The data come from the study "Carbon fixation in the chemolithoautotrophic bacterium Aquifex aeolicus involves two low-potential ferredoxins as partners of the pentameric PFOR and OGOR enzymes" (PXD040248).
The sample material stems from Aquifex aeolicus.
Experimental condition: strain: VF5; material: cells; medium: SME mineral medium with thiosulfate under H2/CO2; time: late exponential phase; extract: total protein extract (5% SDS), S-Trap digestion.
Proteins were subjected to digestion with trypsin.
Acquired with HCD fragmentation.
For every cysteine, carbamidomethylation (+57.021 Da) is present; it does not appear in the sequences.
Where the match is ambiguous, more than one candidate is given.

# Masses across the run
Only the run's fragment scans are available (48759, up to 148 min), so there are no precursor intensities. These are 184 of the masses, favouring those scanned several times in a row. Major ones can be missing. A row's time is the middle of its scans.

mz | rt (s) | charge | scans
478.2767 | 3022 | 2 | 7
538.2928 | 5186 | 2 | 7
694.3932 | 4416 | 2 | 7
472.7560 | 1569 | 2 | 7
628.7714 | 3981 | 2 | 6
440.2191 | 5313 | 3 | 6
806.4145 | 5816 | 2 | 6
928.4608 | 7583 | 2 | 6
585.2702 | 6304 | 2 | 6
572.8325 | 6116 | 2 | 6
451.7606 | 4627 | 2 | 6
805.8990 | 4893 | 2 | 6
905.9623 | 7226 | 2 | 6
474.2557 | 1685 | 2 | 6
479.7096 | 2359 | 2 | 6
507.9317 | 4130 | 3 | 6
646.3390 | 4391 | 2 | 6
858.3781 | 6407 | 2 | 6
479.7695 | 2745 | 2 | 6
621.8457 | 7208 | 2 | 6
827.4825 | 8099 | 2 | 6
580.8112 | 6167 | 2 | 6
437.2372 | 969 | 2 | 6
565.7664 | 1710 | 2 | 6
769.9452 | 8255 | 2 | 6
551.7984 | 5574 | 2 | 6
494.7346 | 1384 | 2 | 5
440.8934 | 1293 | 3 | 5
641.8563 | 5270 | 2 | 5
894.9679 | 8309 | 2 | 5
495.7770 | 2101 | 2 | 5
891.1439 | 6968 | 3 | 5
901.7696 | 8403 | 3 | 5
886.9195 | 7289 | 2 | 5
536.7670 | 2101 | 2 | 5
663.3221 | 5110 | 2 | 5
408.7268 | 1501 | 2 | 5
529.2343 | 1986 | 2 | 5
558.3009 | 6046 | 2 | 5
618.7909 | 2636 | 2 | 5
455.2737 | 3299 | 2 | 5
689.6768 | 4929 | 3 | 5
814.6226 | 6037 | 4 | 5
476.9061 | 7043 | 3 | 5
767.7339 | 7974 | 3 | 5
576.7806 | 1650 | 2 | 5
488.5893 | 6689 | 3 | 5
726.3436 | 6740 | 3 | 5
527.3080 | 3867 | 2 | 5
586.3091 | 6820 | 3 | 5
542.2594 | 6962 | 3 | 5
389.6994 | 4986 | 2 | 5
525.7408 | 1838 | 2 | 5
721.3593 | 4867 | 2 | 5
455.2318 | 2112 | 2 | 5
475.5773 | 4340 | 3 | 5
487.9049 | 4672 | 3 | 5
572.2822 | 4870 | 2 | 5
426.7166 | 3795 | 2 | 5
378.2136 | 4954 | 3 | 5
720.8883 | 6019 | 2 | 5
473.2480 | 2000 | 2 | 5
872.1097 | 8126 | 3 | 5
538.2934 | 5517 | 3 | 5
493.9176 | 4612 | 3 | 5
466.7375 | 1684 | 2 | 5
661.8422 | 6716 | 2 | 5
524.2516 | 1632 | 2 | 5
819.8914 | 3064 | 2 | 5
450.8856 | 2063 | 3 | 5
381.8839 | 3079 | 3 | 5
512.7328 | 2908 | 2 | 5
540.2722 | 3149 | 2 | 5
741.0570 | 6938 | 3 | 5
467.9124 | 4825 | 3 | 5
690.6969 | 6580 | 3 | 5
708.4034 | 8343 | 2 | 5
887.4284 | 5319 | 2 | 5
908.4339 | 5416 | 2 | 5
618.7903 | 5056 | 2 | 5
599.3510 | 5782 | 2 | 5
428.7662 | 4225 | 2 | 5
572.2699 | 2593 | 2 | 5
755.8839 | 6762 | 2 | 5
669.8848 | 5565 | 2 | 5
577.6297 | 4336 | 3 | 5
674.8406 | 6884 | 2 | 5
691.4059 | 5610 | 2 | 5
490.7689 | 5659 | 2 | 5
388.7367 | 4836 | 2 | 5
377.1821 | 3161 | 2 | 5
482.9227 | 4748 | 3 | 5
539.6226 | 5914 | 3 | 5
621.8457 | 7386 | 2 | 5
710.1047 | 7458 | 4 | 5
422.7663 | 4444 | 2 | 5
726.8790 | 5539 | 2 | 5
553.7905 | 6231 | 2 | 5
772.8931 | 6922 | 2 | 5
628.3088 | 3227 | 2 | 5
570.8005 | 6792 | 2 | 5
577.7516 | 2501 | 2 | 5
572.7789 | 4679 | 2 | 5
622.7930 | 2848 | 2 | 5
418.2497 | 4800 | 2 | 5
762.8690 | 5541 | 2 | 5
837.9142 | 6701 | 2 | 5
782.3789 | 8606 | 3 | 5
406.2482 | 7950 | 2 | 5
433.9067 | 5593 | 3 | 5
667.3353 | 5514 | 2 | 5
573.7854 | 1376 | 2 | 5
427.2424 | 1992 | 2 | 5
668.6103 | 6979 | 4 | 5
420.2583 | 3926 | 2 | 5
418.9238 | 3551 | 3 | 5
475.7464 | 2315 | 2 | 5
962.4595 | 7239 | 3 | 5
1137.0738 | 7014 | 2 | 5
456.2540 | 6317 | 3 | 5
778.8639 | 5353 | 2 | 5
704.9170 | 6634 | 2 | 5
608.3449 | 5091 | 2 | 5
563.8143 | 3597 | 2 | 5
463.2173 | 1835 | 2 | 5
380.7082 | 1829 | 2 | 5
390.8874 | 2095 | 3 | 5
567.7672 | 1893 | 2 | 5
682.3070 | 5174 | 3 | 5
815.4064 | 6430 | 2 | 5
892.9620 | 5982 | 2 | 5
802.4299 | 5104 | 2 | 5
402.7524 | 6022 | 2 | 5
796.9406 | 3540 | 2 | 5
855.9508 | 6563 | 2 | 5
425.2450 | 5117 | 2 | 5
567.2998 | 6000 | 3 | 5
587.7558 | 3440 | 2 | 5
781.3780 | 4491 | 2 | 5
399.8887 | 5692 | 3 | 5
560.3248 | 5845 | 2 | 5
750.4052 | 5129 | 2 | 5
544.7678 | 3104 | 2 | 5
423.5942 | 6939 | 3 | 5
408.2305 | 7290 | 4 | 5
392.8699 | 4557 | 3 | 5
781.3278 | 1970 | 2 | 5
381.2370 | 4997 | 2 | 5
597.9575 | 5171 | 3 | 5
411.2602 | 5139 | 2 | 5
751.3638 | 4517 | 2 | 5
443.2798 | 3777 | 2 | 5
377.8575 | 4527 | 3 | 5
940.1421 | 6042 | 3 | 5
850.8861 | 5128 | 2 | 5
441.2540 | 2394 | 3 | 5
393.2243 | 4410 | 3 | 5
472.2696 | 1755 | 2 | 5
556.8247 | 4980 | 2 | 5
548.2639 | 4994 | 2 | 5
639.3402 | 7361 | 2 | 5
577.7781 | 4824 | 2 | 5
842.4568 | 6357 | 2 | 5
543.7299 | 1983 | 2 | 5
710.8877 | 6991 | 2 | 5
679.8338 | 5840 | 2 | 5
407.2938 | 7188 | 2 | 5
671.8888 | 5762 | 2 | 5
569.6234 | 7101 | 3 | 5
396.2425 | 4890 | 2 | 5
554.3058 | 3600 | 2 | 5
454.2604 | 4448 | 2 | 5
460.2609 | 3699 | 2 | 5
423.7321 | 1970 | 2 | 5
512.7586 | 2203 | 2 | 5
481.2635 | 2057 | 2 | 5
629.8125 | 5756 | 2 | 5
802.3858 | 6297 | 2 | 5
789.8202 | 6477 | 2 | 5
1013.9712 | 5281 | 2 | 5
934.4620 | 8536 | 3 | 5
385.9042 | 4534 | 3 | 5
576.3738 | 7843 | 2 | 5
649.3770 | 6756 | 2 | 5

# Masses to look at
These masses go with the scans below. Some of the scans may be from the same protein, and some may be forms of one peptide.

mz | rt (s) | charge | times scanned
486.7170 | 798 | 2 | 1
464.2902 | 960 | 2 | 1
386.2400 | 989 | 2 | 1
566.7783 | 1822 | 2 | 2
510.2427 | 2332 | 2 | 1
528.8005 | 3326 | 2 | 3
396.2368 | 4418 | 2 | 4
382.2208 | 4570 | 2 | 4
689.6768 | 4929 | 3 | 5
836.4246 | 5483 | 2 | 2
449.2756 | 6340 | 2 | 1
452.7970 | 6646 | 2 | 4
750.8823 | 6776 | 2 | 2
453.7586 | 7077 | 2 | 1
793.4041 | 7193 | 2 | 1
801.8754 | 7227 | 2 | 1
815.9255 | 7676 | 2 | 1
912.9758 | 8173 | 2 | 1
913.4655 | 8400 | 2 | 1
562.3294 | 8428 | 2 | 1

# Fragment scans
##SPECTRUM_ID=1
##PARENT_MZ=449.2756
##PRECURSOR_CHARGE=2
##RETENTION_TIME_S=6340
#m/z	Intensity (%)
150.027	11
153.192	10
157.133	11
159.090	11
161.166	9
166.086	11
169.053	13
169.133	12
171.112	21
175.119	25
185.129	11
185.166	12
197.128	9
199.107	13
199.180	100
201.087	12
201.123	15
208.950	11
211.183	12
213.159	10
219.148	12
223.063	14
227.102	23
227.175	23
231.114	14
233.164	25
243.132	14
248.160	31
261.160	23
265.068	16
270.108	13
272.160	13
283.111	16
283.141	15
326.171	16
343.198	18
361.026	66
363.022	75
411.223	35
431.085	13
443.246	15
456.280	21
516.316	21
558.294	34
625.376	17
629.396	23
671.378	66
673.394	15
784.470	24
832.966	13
Peak labels:
mz,ion
248.160,y2
411.223,y3
558.294,y4
671.378,y5
784.470,y6
227.175,b2
199.180,a2
Assignment: LLLFYTK
Probability: 99%
Other contenders: -

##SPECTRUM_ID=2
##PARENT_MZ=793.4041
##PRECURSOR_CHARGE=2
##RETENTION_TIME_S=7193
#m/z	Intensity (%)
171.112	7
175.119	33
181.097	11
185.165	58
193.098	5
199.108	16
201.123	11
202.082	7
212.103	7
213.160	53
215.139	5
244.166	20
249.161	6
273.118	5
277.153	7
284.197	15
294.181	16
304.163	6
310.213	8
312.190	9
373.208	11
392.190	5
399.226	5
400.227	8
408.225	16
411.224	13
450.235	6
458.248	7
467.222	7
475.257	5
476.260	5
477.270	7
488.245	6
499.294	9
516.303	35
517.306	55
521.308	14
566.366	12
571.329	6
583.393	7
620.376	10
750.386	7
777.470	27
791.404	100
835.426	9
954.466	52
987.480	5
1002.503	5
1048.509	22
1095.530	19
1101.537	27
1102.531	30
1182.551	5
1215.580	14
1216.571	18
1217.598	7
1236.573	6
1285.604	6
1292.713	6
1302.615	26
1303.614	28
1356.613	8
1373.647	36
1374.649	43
Peak labels:
mz,ion
175.119,y1
304.163,y2
467.222,y3
791.404,y6
954.466,y7
1101.537,y8
1215.580,y9
1302.615,y10
1373.647,y11
213.160,b2
284.197,b3
1356.613,y11-NH3
185.165,a2
171.112,internal VA
202.082,internal SN
212.103,internal PN
249.161,internal LY-CO
273.118,internal ASN
277.153,internal LY
1102.531,y8 M+1
1303.614,y10 M+1
1374.649,y11 M+1
Assignment: LVASNFYPNLYER
Probability: 99%
Other contenders: -

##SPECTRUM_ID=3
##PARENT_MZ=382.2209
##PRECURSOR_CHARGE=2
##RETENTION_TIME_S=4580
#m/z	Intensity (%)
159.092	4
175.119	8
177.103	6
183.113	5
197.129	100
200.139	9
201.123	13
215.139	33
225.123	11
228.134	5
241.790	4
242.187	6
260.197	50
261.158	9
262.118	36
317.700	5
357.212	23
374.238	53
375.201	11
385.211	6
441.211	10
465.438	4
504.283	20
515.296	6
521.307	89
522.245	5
Peak labels: none made
Assignment: not identified

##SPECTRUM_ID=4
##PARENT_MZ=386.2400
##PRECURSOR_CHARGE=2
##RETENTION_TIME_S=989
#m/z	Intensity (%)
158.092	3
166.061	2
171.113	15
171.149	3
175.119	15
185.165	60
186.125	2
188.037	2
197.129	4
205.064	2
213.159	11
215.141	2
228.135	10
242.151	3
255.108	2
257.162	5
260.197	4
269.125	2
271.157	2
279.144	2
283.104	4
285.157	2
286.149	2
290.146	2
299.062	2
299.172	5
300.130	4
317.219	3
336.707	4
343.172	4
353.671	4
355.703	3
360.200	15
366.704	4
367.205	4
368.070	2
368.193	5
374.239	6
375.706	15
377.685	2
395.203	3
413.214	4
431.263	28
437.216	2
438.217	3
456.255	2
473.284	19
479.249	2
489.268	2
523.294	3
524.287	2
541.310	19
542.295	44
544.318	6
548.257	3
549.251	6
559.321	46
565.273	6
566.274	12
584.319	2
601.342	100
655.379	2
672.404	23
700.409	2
Peak labels:
mz,ion
260.197,y2
317.219,y3
374.239,y4
431.263,y5
559.321,y6
672.404,y7
336.707,y7^2+
213.159,b2
542.295,y6-NH3
655.379,y7-NH3
185.165,a2
285.157,internal GGGL
300.130,internal QGGG
Assignment: VIQGGGLK
Probability: 99%
Other contenders: -
Probably mixed in: AVGAIGQR (2+, m/z 386.23): b2 171.113, y1 175.119, b3 228.135, b4 299.172, y3 360.200, y4 473.284, y5 544.318, y6 601.342, y7 700.409

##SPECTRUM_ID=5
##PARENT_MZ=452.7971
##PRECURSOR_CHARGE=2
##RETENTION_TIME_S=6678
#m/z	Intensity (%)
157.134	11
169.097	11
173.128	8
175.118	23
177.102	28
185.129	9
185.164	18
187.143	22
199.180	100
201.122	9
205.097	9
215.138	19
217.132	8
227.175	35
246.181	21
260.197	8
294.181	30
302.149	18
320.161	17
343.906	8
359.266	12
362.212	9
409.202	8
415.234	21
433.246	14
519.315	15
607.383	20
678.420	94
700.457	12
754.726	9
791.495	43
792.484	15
Peak labels:
mz,ion
246.181,y2
359.266,y3
607.383,y5
678.420,y6
791.495,y7
227.175,b2
199.180,a2
157.134,internal LA-CO
185.129,internal LA
187.143,internal TI-CO
215.138,internal TI
302.149,internal AFT-H2O
320.161,internal AFT
433.246,internal LAFT
Assignment: LLAFTIVK
Probability: 99%
Other contenders: -

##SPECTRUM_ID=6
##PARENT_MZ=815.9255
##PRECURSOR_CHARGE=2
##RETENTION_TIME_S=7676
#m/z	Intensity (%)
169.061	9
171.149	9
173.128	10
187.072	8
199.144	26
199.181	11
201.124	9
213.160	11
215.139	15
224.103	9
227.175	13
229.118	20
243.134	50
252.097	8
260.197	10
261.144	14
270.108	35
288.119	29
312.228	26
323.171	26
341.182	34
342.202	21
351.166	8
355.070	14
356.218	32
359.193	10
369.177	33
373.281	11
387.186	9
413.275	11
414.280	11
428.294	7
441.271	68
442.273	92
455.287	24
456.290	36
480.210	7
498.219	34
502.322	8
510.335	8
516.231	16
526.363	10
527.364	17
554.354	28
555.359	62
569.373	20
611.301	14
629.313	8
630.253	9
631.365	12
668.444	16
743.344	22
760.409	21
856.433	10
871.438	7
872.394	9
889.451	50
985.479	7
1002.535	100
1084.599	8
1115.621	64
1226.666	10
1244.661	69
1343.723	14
Peak labels:
mz,ion
260.197,y2
373.281,y3
502.322,y4
631.365,y5
760.409,y6
889.451,y7
1002.535,y8
1115.621,y9
1244.661,y10
1343.723,y11
187.072,b2
288.119,b3
387.186,b4
516.231,b5
629.313,b6
871.438,b8
169.061,b2-H2O
270.108,b3-H2O
369.177,b4-H2O
498.219,b5-H2O
611.301,b6-H2O
359.193,a4
342.202,internal VEI
356.218,internal EII
455.287,internal VEII
Assignment: EGTVEIIEEEELLK
Probability: 99%
Other contenders: -

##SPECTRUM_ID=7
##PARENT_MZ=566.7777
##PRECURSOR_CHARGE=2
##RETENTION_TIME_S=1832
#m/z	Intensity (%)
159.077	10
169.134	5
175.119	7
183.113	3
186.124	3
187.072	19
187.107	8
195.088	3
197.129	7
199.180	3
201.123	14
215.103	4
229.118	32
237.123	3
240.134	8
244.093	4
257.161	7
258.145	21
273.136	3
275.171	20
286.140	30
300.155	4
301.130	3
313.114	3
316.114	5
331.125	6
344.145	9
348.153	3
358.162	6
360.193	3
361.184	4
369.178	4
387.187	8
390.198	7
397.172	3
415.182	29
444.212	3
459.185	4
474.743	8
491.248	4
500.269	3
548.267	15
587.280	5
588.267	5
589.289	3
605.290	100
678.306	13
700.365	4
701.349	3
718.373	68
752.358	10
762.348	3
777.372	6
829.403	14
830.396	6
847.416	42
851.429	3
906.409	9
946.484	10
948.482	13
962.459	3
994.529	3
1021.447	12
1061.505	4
Peak labels:
mz,ion
275.171,y2
390.198,y3
491.248,y4
548.267,y5
605.290,y6
718.373,y7
847.416,y8
946.484,y9
1061.505,y10
187.072,b2
286.140,b3
415.182,b4
257.161,y2-H2O
587.280,y6-H2O
588.267,y6-NH3
700.365,y7-H2O
701.349,y7-NH3
829.403,y8-H2O
830.396,y8-NH3
397.172,b4-H2O
159.077,a2
258.145,a3
387.187,a4
187.107,internal DV-CO
215.103,internal DV
244.093,internal DQ
300.155,internal EIG
331.125,internal GGTD
344.145,internal DVE
Assignment: ADVEIGGTDQK
Probability: 99%
Other contenders: -
Probably mixed in: IDEVEADTSR (2+, m/z 567.77): y1 175.119, b2 229.118, b3 358.162, y6 678.306, y7 777.372, y9 1021.447

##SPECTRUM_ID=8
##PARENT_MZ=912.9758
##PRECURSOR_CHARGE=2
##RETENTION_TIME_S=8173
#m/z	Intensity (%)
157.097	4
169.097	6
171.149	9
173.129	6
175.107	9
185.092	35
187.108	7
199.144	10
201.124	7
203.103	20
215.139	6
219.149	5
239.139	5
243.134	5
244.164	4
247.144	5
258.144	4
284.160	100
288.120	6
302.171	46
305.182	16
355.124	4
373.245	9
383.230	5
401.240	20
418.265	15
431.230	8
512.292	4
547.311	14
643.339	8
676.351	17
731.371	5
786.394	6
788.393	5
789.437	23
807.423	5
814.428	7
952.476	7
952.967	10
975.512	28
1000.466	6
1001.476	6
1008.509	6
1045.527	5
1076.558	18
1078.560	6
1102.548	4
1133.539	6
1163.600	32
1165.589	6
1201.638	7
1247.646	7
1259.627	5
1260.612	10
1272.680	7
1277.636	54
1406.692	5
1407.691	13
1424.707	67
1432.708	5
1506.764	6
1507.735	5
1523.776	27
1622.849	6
Peak labels:
mz,ion
305.182,y3
418.265,y4
547.311,y5
676.351,y6
789.437,y7
975.512,y8
1076.558,y9
1163.600,y10
1277.636,y11
1424.707,y12
1523.776,y13
1622.849,y14
203.103,b2
302.171,b3
401.240,b4
1407.691,b12
1259.627,y11-H2O
1406.692,y12-H2O
1506.764,y13-NH3
185.092,b2-H2O
284.160,b3-H2O
383.230,b4-H2O
731.371,b7-H2O
1260.612,b11-H2O
175.107,a2
373.245,a4
171.149,internal VV-CO
173.129,internal TV-CO
199.144,internal VV
201.124,internal TV
215.139,internal LE-CO
219.149,internal VF-CO
243.134,internal LE
247.144,internal VF
Assignment: TTVVFNSTWLEELGTK
Probability: 99%
Other contenders: -

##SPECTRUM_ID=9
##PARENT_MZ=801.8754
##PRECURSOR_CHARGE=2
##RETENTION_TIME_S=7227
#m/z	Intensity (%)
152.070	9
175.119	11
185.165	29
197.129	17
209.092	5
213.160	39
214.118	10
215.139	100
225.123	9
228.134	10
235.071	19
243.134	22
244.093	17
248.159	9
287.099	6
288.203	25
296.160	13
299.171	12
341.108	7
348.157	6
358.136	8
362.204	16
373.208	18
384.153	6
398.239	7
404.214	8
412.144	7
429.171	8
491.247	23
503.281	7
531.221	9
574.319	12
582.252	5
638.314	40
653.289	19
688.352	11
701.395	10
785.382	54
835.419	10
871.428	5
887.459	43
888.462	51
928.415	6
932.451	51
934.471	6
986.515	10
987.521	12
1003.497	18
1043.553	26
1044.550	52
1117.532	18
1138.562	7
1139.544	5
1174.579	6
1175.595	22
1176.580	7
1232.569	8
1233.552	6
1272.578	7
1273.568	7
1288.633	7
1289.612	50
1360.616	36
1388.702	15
Peak labels:
mz,ion
248.159,y2
362.204,y3
491.247,y4
638.314,y5
785.382,y6
932.451,y7
1003.497,y8
1117.532,y9
1232.569,y10
1360.616,y12
243.134,b2
225.123,b2-H2O
296.160,b3-H2O
582.252,b6-H2O
653.289,b7-H2O
215.139,a2
244.093,internal AGD
287.099,internal GDN
358.136,internal AGDN
Assignment: EIAGDNAFFFENTK
Probability: 99%
Other contenders: -
Probably mixed in: IVVNMGVGEAVQDIR (2+, m/z 800.43): y1 175.119, b2 213.160, y2 288.203, y6 701.395, y8 887.459, y10 1043.553, y12 1288.633

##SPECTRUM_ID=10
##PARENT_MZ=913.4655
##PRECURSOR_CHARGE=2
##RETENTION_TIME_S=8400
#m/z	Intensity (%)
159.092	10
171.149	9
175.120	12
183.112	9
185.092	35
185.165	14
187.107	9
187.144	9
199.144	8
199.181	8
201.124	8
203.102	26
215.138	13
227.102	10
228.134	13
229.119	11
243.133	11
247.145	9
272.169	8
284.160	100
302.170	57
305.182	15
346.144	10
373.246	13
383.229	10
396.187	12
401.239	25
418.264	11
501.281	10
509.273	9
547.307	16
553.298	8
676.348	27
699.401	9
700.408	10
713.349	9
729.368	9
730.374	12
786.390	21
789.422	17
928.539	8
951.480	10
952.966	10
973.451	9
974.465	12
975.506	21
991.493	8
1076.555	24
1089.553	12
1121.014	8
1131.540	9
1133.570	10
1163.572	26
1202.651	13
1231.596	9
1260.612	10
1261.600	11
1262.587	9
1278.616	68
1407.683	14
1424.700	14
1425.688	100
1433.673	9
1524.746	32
Compared with scan 8, this peptide measures about 0.98 Da heavier. Recurring here: that scan's b4, y3, y4, y5, y6, y7, y8 and y9. Moved by the same mass: that scan's y11 to 1278.616, y12 to 1425.688, y13 to 1524.746.
Peak labels:
mz,ion
305.182,y3
418.264,y4
547.307,y5
676.348,y6
789.422,y7
975.506,y8
1076.555,y9
1163.572,y10
1278.616,y11
1425.688,y12
713.349,y12^2+
1524.746,y13
203.102,b2
302.170,b3
401.239,b4
1260.612,y11-H2O
1407.683,y12-H2O
185.092,b2-H2O
284.160,b3-H2O
383.229,b4-H2O
1261.600,b11-H2O
1262.587,b11-NH3
373.246,a4
171.149,internal VV-CO
183.112,internal TV-H2O
199.144,internal VV
201.124,internal TV
215.138,internal LE-CO
243.133,internal LE
247.145,internal VF
159.092,immonium W
Assignment: TTVVFN(+0.98)STWLEELGTK
Probability: 99%
Other contenders: -

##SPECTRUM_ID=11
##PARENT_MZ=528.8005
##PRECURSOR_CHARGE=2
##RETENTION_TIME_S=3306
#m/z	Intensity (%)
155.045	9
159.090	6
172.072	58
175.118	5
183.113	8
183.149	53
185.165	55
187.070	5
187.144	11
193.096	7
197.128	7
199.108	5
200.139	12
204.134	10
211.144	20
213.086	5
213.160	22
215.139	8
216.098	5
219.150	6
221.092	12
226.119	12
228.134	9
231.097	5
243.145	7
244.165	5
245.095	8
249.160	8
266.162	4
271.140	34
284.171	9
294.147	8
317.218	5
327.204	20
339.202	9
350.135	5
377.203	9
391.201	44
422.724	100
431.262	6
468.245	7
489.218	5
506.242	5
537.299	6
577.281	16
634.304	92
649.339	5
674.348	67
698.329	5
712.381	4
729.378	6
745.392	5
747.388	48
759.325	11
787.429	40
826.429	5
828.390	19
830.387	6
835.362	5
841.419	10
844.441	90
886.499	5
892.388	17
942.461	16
Peak labels:
mz,ion
377.203,y3
506.242,y4
577.281,y5
634.304,y6
747.388,y7
844.441,y8
422.724,y8^2+
213.160,b2
489.218,y4-NH3
729.378,y7-H2O
826.429,y8-H2O
185.165,a2
183.149,internal LP-CO
211.144,internal LP
213.086,internal ET-H2O
231.097,internal ET
339.202,internal PLGA
468.245,internal PLGAE
Assignment: VLPLGAETEK
Probability: 99%
Other contenders: -
Probably mixed in: GNVLGADNLGK (2+, m/z 529.28): b2 172.072, y2 204.134, b3 271.140, y3 317.218, y4 431.262, y7 674.348, y8 787.429, y9 886.499

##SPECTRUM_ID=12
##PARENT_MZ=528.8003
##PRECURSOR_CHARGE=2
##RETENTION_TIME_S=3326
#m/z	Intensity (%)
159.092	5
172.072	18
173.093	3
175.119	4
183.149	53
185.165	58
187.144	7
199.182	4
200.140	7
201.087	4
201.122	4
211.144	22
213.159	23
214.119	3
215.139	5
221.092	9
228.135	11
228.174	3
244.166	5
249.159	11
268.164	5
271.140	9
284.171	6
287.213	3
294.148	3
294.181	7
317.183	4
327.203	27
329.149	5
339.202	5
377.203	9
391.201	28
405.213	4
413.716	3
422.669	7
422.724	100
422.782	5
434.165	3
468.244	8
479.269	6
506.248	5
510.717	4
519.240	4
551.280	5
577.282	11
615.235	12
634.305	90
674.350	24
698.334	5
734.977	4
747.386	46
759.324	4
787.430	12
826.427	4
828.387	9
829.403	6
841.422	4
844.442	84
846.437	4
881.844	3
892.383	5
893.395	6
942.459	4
Same precursor as scan 11 and at about the same time. The peaks in common include scan 11's b2, y3, y4, y5, y6, y7, y8 and y8^2+.
Peak labels:
mz,ion
377.203,y3
506.248,y4
577.282,y5
634.305,y6
747.386,y7
844.442,y8
422.724,y8^2+
479.269,y9^2+
213.159,b2
826.427,y8-H2O
413.716,y8-H2O^2+
185.165,a2
173.093,internal AE-CO
183.149,internal LP-CO
201.087,internal AE
211.144,internal LP
268.164,internal PLG
339.202,internal PLGA
468.244,internal PLGAE
Assignment: VLPLGAETEK
Probability: 99%
Other contenders: -

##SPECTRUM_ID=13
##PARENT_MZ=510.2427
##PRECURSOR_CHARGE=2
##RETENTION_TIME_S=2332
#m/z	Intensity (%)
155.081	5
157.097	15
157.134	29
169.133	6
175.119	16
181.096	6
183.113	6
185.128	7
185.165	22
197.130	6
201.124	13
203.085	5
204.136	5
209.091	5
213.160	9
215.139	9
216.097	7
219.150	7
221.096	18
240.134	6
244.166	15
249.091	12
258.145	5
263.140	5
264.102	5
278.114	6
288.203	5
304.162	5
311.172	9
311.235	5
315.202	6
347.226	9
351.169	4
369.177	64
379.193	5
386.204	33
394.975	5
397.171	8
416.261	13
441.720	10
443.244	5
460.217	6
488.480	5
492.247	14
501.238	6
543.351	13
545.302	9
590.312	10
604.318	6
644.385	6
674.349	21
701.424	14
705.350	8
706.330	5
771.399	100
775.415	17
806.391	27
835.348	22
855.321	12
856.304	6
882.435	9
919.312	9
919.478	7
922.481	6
Peak labels:
mz,ion
175.119,y1
288.203,y2
416.261,y3
545.302,y4
674.349,y5
771.399,y6
386.204,y6^2+
249.091,b2
221.096,a2
501.238,precursor-H2O^2+
Assignment: M(+15.99)TPEEQLR
Probability: 99%
Other contenders: -

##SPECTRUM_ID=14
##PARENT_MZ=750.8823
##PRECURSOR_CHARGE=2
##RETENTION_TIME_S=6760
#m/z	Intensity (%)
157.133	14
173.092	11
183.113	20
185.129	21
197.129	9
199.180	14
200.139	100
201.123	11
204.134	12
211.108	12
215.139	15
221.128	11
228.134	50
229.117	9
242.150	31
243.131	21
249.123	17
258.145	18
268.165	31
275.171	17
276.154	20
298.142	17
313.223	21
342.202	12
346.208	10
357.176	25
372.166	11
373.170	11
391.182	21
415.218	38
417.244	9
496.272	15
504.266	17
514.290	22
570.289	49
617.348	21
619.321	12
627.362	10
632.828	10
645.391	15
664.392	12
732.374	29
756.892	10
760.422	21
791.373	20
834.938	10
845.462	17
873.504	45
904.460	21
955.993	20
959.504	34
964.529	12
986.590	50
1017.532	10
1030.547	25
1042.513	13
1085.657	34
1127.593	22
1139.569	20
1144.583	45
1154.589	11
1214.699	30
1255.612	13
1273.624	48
Peak labels:
mz,ion
276.154,y2
391.182,y3
504.266,y4
617.348,y5
732.374,y6
845.462,y7
959.504,y8
1030.547,y9
1144.583,y10
1273.624,y11
228.134,b2
357.176,b3
258.145,y2-H2O
373.170,y3-H2O
1255.612,y11-H2O
211.108,b2-NH3
200.139,a2
342.202,internal LDL
Assignment: NLENANLDLLDEK
Probability: 99%
Other contenders: -

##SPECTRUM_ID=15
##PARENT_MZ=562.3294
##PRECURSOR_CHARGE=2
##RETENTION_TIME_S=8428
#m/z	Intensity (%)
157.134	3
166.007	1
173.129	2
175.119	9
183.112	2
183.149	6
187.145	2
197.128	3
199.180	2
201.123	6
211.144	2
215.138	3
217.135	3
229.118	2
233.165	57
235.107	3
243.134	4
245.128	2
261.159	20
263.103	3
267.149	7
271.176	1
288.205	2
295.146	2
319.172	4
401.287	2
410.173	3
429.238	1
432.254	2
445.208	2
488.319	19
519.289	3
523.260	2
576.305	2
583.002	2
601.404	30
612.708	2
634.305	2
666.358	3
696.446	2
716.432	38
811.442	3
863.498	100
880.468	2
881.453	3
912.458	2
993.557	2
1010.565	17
Peak labels:
mz,ion
175.119,y1
288.205,y2
401.287,y3
488.319,y4
601.404,y5
716.432,y6
863.498,y7
432.254,y7^2+
1010.565,y8
261.159,b2
523.260,b4
271.176,y2-NH3
233.165,a2
173.129,internal IS-CO
183.112,internal IS-H2O
201.123,internal IS
229.118,internal DI
235.107,internal FD-CO
263.103,internal FD
267.149,internal FF-CO
295.146,internal FF
410.173,internal FFD
429.238,internal DISL
Assignment: LFFDISLLR
Probability: 99%
Other contenders: -

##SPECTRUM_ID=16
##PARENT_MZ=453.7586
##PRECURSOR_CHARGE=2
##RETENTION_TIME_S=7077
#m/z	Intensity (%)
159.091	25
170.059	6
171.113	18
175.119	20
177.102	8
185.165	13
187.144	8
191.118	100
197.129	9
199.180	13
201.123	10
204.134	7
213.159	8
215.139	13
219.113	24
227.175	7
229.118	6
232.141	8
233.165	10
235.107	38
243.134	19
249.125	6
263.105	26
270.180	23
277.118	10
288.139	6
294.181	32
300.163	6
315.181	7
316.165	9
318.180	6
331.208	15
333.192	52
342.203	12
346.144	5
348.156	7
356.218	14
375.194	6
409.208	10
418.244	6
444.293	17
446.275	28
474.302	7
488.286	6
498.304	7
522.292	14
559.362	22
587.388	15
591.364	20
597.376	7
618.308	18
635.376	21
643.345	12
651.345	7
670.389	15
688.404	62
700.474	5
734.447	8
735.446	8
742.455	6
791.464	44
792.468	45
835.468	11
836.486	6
Peak labels:
mz,ion
333.192,y2
446.275,y3
559.362,y4
688.404,y5
835.468,y6
418.244,y6^2+
219.113,b2
348.156,b3
315.181,y2-H2O
316.165,y2-NH3
670.389,y5-H2O
191.118,a2
356.218,internal EIL
159.091,immonium W
Assignment: AFEILWK
Probability: 99%
Other contenders: -
Probably mixed in: IGVLLDFK (2+, m/z 452.78): b2 171.113, b3 270.180, y2 294.181, y3 409.208, y4 522.292, y5 635.376, y6 734.447, y7 791.464

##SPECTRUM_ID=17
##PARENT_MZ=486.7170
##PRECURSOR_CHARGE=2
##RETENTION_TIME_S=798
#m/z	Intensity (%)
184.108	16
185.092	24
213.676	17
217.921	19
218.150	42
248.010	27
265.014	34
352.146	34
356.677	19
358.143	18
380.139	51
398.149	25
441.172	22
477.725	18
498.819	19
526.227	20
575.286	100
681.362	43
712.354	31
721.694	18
Peak labels:
mz,ion
218.150,y2
575.286,y5
356.677,y6^2+
398.149,b3
380.139,b3-H2O
358.143,internal PME
Assignment: EMHPMEAK
Probability: 90%
Other contenders: -

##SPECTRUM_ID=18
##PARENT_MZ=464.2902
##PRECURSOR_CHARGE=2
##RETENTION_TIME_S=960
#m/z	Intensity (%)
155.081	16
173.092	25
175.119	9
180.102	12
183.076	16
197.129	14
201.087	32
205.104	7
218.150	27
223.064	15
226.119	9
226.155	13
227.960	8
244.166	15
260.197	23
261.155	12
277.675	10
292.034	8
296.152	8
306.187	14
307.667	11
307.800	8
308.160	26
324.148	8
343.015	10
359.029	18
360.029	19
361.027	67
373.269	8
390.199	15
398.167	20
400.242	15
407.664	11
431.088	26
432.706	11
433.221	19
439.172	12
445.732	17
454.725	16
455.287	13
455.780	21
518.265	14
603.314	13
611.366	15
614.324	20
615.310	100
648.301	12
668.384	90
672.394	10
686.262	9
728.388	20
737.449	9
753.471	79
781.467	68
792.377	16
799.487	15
Peak labels:
mz,ion
260.197,y2
672.394,y7
277.675,b5^2+
611.366,b6
306.187,b6^2+
668.384,b7
781.467,b8
753.471,a8
455.287,precursor-H2O^2+
455.780,precursor-NH3^2+
Assignment: RVIQGGGLK
Probability: 90%
Other contenders: -

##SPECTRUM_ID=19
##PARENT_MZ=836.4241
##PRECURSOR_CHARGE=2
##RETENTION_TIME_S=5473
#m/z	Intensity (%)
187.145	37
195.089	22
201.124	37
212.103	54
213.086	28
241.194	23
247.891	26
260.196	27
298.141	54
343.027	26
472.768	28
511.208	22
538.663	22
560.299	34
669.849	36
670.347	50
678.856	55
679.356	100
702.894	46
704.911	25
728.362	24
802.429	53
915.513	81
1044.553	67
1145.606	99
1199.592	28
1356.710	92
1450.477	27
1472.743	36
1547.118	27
Peak labels:
mz,ion
260.196,y2
560.299,y5
802.429,y7
915.513,y8
1044.553,y9
1145.606,y10
1356.710,y12
678.856,y12^2+
201.124,b2
669.849,y12-H2O^2+
670.347,y12-NH3^2+
298.141,b3-H2O
212.103,internal PN
213.086,internal DP
Assignment: VTDPNTEIEINGELK
Probability: 99%
Other contenders: -

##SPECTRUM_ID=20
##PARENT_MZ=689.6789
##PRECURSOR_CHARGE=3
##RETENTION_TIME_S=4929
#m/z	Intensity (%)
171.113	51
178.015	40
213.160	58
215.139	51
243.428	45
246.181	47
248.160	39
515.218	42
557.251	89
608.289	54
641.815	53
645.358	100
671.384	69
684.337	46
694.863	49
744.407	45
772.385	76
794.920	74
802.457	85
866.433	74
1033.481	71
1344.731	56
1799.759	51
Peak labels: none made
Assignment: no peptide assigned

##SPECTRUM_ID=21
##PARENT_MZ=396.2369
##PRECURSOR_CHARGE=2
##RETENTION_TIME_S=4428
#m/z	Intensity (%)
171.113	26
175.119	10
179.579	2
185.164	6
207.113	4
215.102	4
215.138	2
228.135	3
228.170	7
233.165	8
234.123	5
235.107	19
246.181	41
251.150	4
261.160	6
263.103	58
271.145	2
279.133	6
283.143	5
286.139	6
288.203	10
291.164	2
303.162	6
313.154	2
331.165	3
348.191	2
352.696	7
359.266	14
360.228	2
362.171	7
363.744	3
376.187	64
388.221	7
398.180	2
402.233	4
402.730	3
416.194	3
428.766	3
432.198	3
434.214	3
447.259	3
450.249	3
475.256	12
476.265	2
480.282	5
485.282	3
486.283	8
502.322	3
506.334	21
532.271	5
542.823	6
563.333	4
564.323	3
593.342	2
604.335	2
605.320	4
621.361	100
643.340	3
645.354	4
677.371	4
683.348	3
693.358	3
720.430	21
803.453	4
Peak labels:
mz,ion
246.181,y2
359.266,y3
506.334,y4
621.361,y5
720.430,y6
171.113,b2
286.139,b3
645.354,b6
228.170,y2-H2O
604.335,y5-NH3
360.228,internal FLV
362.171,internal VDF
376.187,internal DFL
475.256,internal VDFL
Assignment: AVDFLVK
Probability: 99%
Other contenders: -

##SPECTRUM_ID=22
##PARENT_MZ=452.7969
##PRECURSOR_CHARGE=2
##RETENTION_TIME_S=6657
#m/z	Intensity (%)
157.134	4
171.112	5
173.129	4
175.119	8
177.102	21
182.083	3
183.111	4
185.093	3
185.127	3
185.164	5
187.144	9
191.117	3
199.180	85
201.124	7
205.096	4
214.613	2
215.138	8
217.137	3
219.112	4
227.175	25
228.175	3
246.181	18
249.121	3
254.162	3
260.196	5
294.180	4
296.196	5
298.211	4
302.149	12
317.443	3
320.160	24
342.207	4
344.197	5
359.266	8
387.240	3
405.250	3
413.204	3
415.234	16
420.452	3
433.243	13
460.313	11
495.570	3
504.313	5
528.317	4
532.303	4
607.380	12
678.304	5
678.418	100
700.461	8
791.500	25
The same precursor as scan 5 and at about the same time. Recurring here: that scan's b2, y2, y3, y5, y6 and y7.
Peak labels:
mz,ion
246.181,y2
359.266,y3
460.313,y4
607.380,y5
678.418,y6
791.500,y7
227.175,b2
298.211,b3
528.317,b5-H2O
199.180,a2
157.134,internal LA-CO
185.127,internal LA
187.144,internal TI-CO
191.117,internal AF-CO
215.138,internal TI
219.112,internal AF
249.121,internal FT
302.149,internal AFT-H2O
320.160,internal AFT
433.243,internal LAFT
Assignment: LLAFTIVK
Probability: 99%
Other contenders: -

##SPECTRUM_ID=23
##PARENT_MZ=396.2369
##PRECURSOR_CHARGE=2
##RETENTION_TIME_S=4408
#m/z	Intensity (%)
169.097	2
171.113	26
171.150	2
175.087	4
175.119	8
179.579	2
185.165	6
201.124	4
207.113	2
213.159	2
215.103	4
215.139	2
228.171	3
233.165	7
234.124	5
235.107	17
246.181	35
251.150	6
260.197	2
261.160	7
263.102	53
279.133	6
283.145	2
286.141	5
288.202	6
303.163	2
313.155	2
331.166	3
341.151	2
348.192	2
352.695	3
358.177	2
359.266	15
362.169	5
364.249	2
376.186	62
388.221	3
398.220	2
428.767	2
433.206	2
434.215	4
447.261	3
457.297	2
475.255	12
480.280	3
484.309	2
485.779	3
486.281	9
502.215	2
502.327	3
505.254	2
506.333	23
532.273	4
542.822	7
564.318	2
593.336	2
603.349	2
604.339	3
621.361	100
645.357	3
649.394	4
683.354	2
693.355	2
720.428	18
The same precursor as scan 21 and at about the same time. Recurring here: that scan's b2, b3, b6, y2, y3, y4, y5 and y6.
Peak labels:
mz,ion
246.181,y2
359.266,y3
506.333,y4
621.361,y5
720.428,y6
171.113,b2
286.141,b3
433.206,b4
645.357,b6
228.171,y2-H2O
603.349,y5-H2O
604.339,y5-NH3
185.165,internal LV-CO
213.159,internal LV
215.103,internal VD
233.165,internal FL-CO
235.107,internal DF-CO
261.160,internal FL
263.102,internal DF
362.169,internal VDF
376.186,internal DFL
475.255,internal VDFL
Assignment: AVDFLVK
Probability: 99%
Other contenders: -

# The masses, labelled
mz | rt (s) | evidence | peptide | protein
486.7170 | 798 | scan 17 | EMHPMEAK | tyrS
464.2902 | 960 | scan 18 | RVIQGGGLK | tyrS
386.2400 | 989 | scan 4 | VIQGGGLK | tyrS
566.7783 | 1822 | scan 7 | ADVEIGGTDQK | tyrS
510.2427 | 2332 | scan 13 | M(+15.99)TPEEQLR | tyrS
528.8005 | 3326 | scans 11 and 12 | VLPLGAETEK | mtfA
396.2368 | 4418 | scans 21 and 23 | AVDFLVK | tyrS
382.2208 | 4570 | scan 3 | no label | -
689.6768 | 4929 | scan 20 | no label | -
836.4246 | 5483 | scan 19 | VTDPNTEIEINGELK | tyrS
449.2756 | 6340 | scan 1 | LLLFYTK | mtfA
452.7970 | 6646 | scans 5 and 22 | LLAFTIVK | tyrS
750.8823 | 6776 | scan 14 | NLENANLDLLDEK | mtfA
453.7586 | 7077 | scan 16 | AFEILWK | mtfA
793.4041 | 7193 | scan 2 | LVASNFYPNLYER | mtfA
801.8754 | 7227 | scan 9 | EIAGDNAFFFENTK | mtfA
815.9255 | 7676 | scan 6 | EGTVEIIEEEELLK | tyrS
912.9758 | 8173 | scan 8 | TTVVFNSTWLEELGTK | tyrS
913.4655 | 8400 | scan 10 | TTVVFN(+0.98)STWLEELGTK | tyrS
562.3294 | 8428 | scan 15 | LFFDISLLR | mtfA

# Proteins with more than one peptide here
- Scans 1, 2, 9, 11, 12, 14, 15 and 16: 7 peptides of Mannosyltransferase A (mtfA, O67183). These scans cover residues 4-10, 74-86, 190-202, 204-212, 382-391, 433-439 and 527-540 of its 588 residues.
- Scans 4, 5, 6, 7, 8, 10, 13, 17, 18, 19, 21, 22 and 23: 10 peptides of Tyrosine--tRNA ligase (tyrS, O67632). These scans cover residues 1-8, 12-25, 116-131, 181-191, 276-283, 285-292, 332-338, 350-358 and 364-378 of its 392 residues.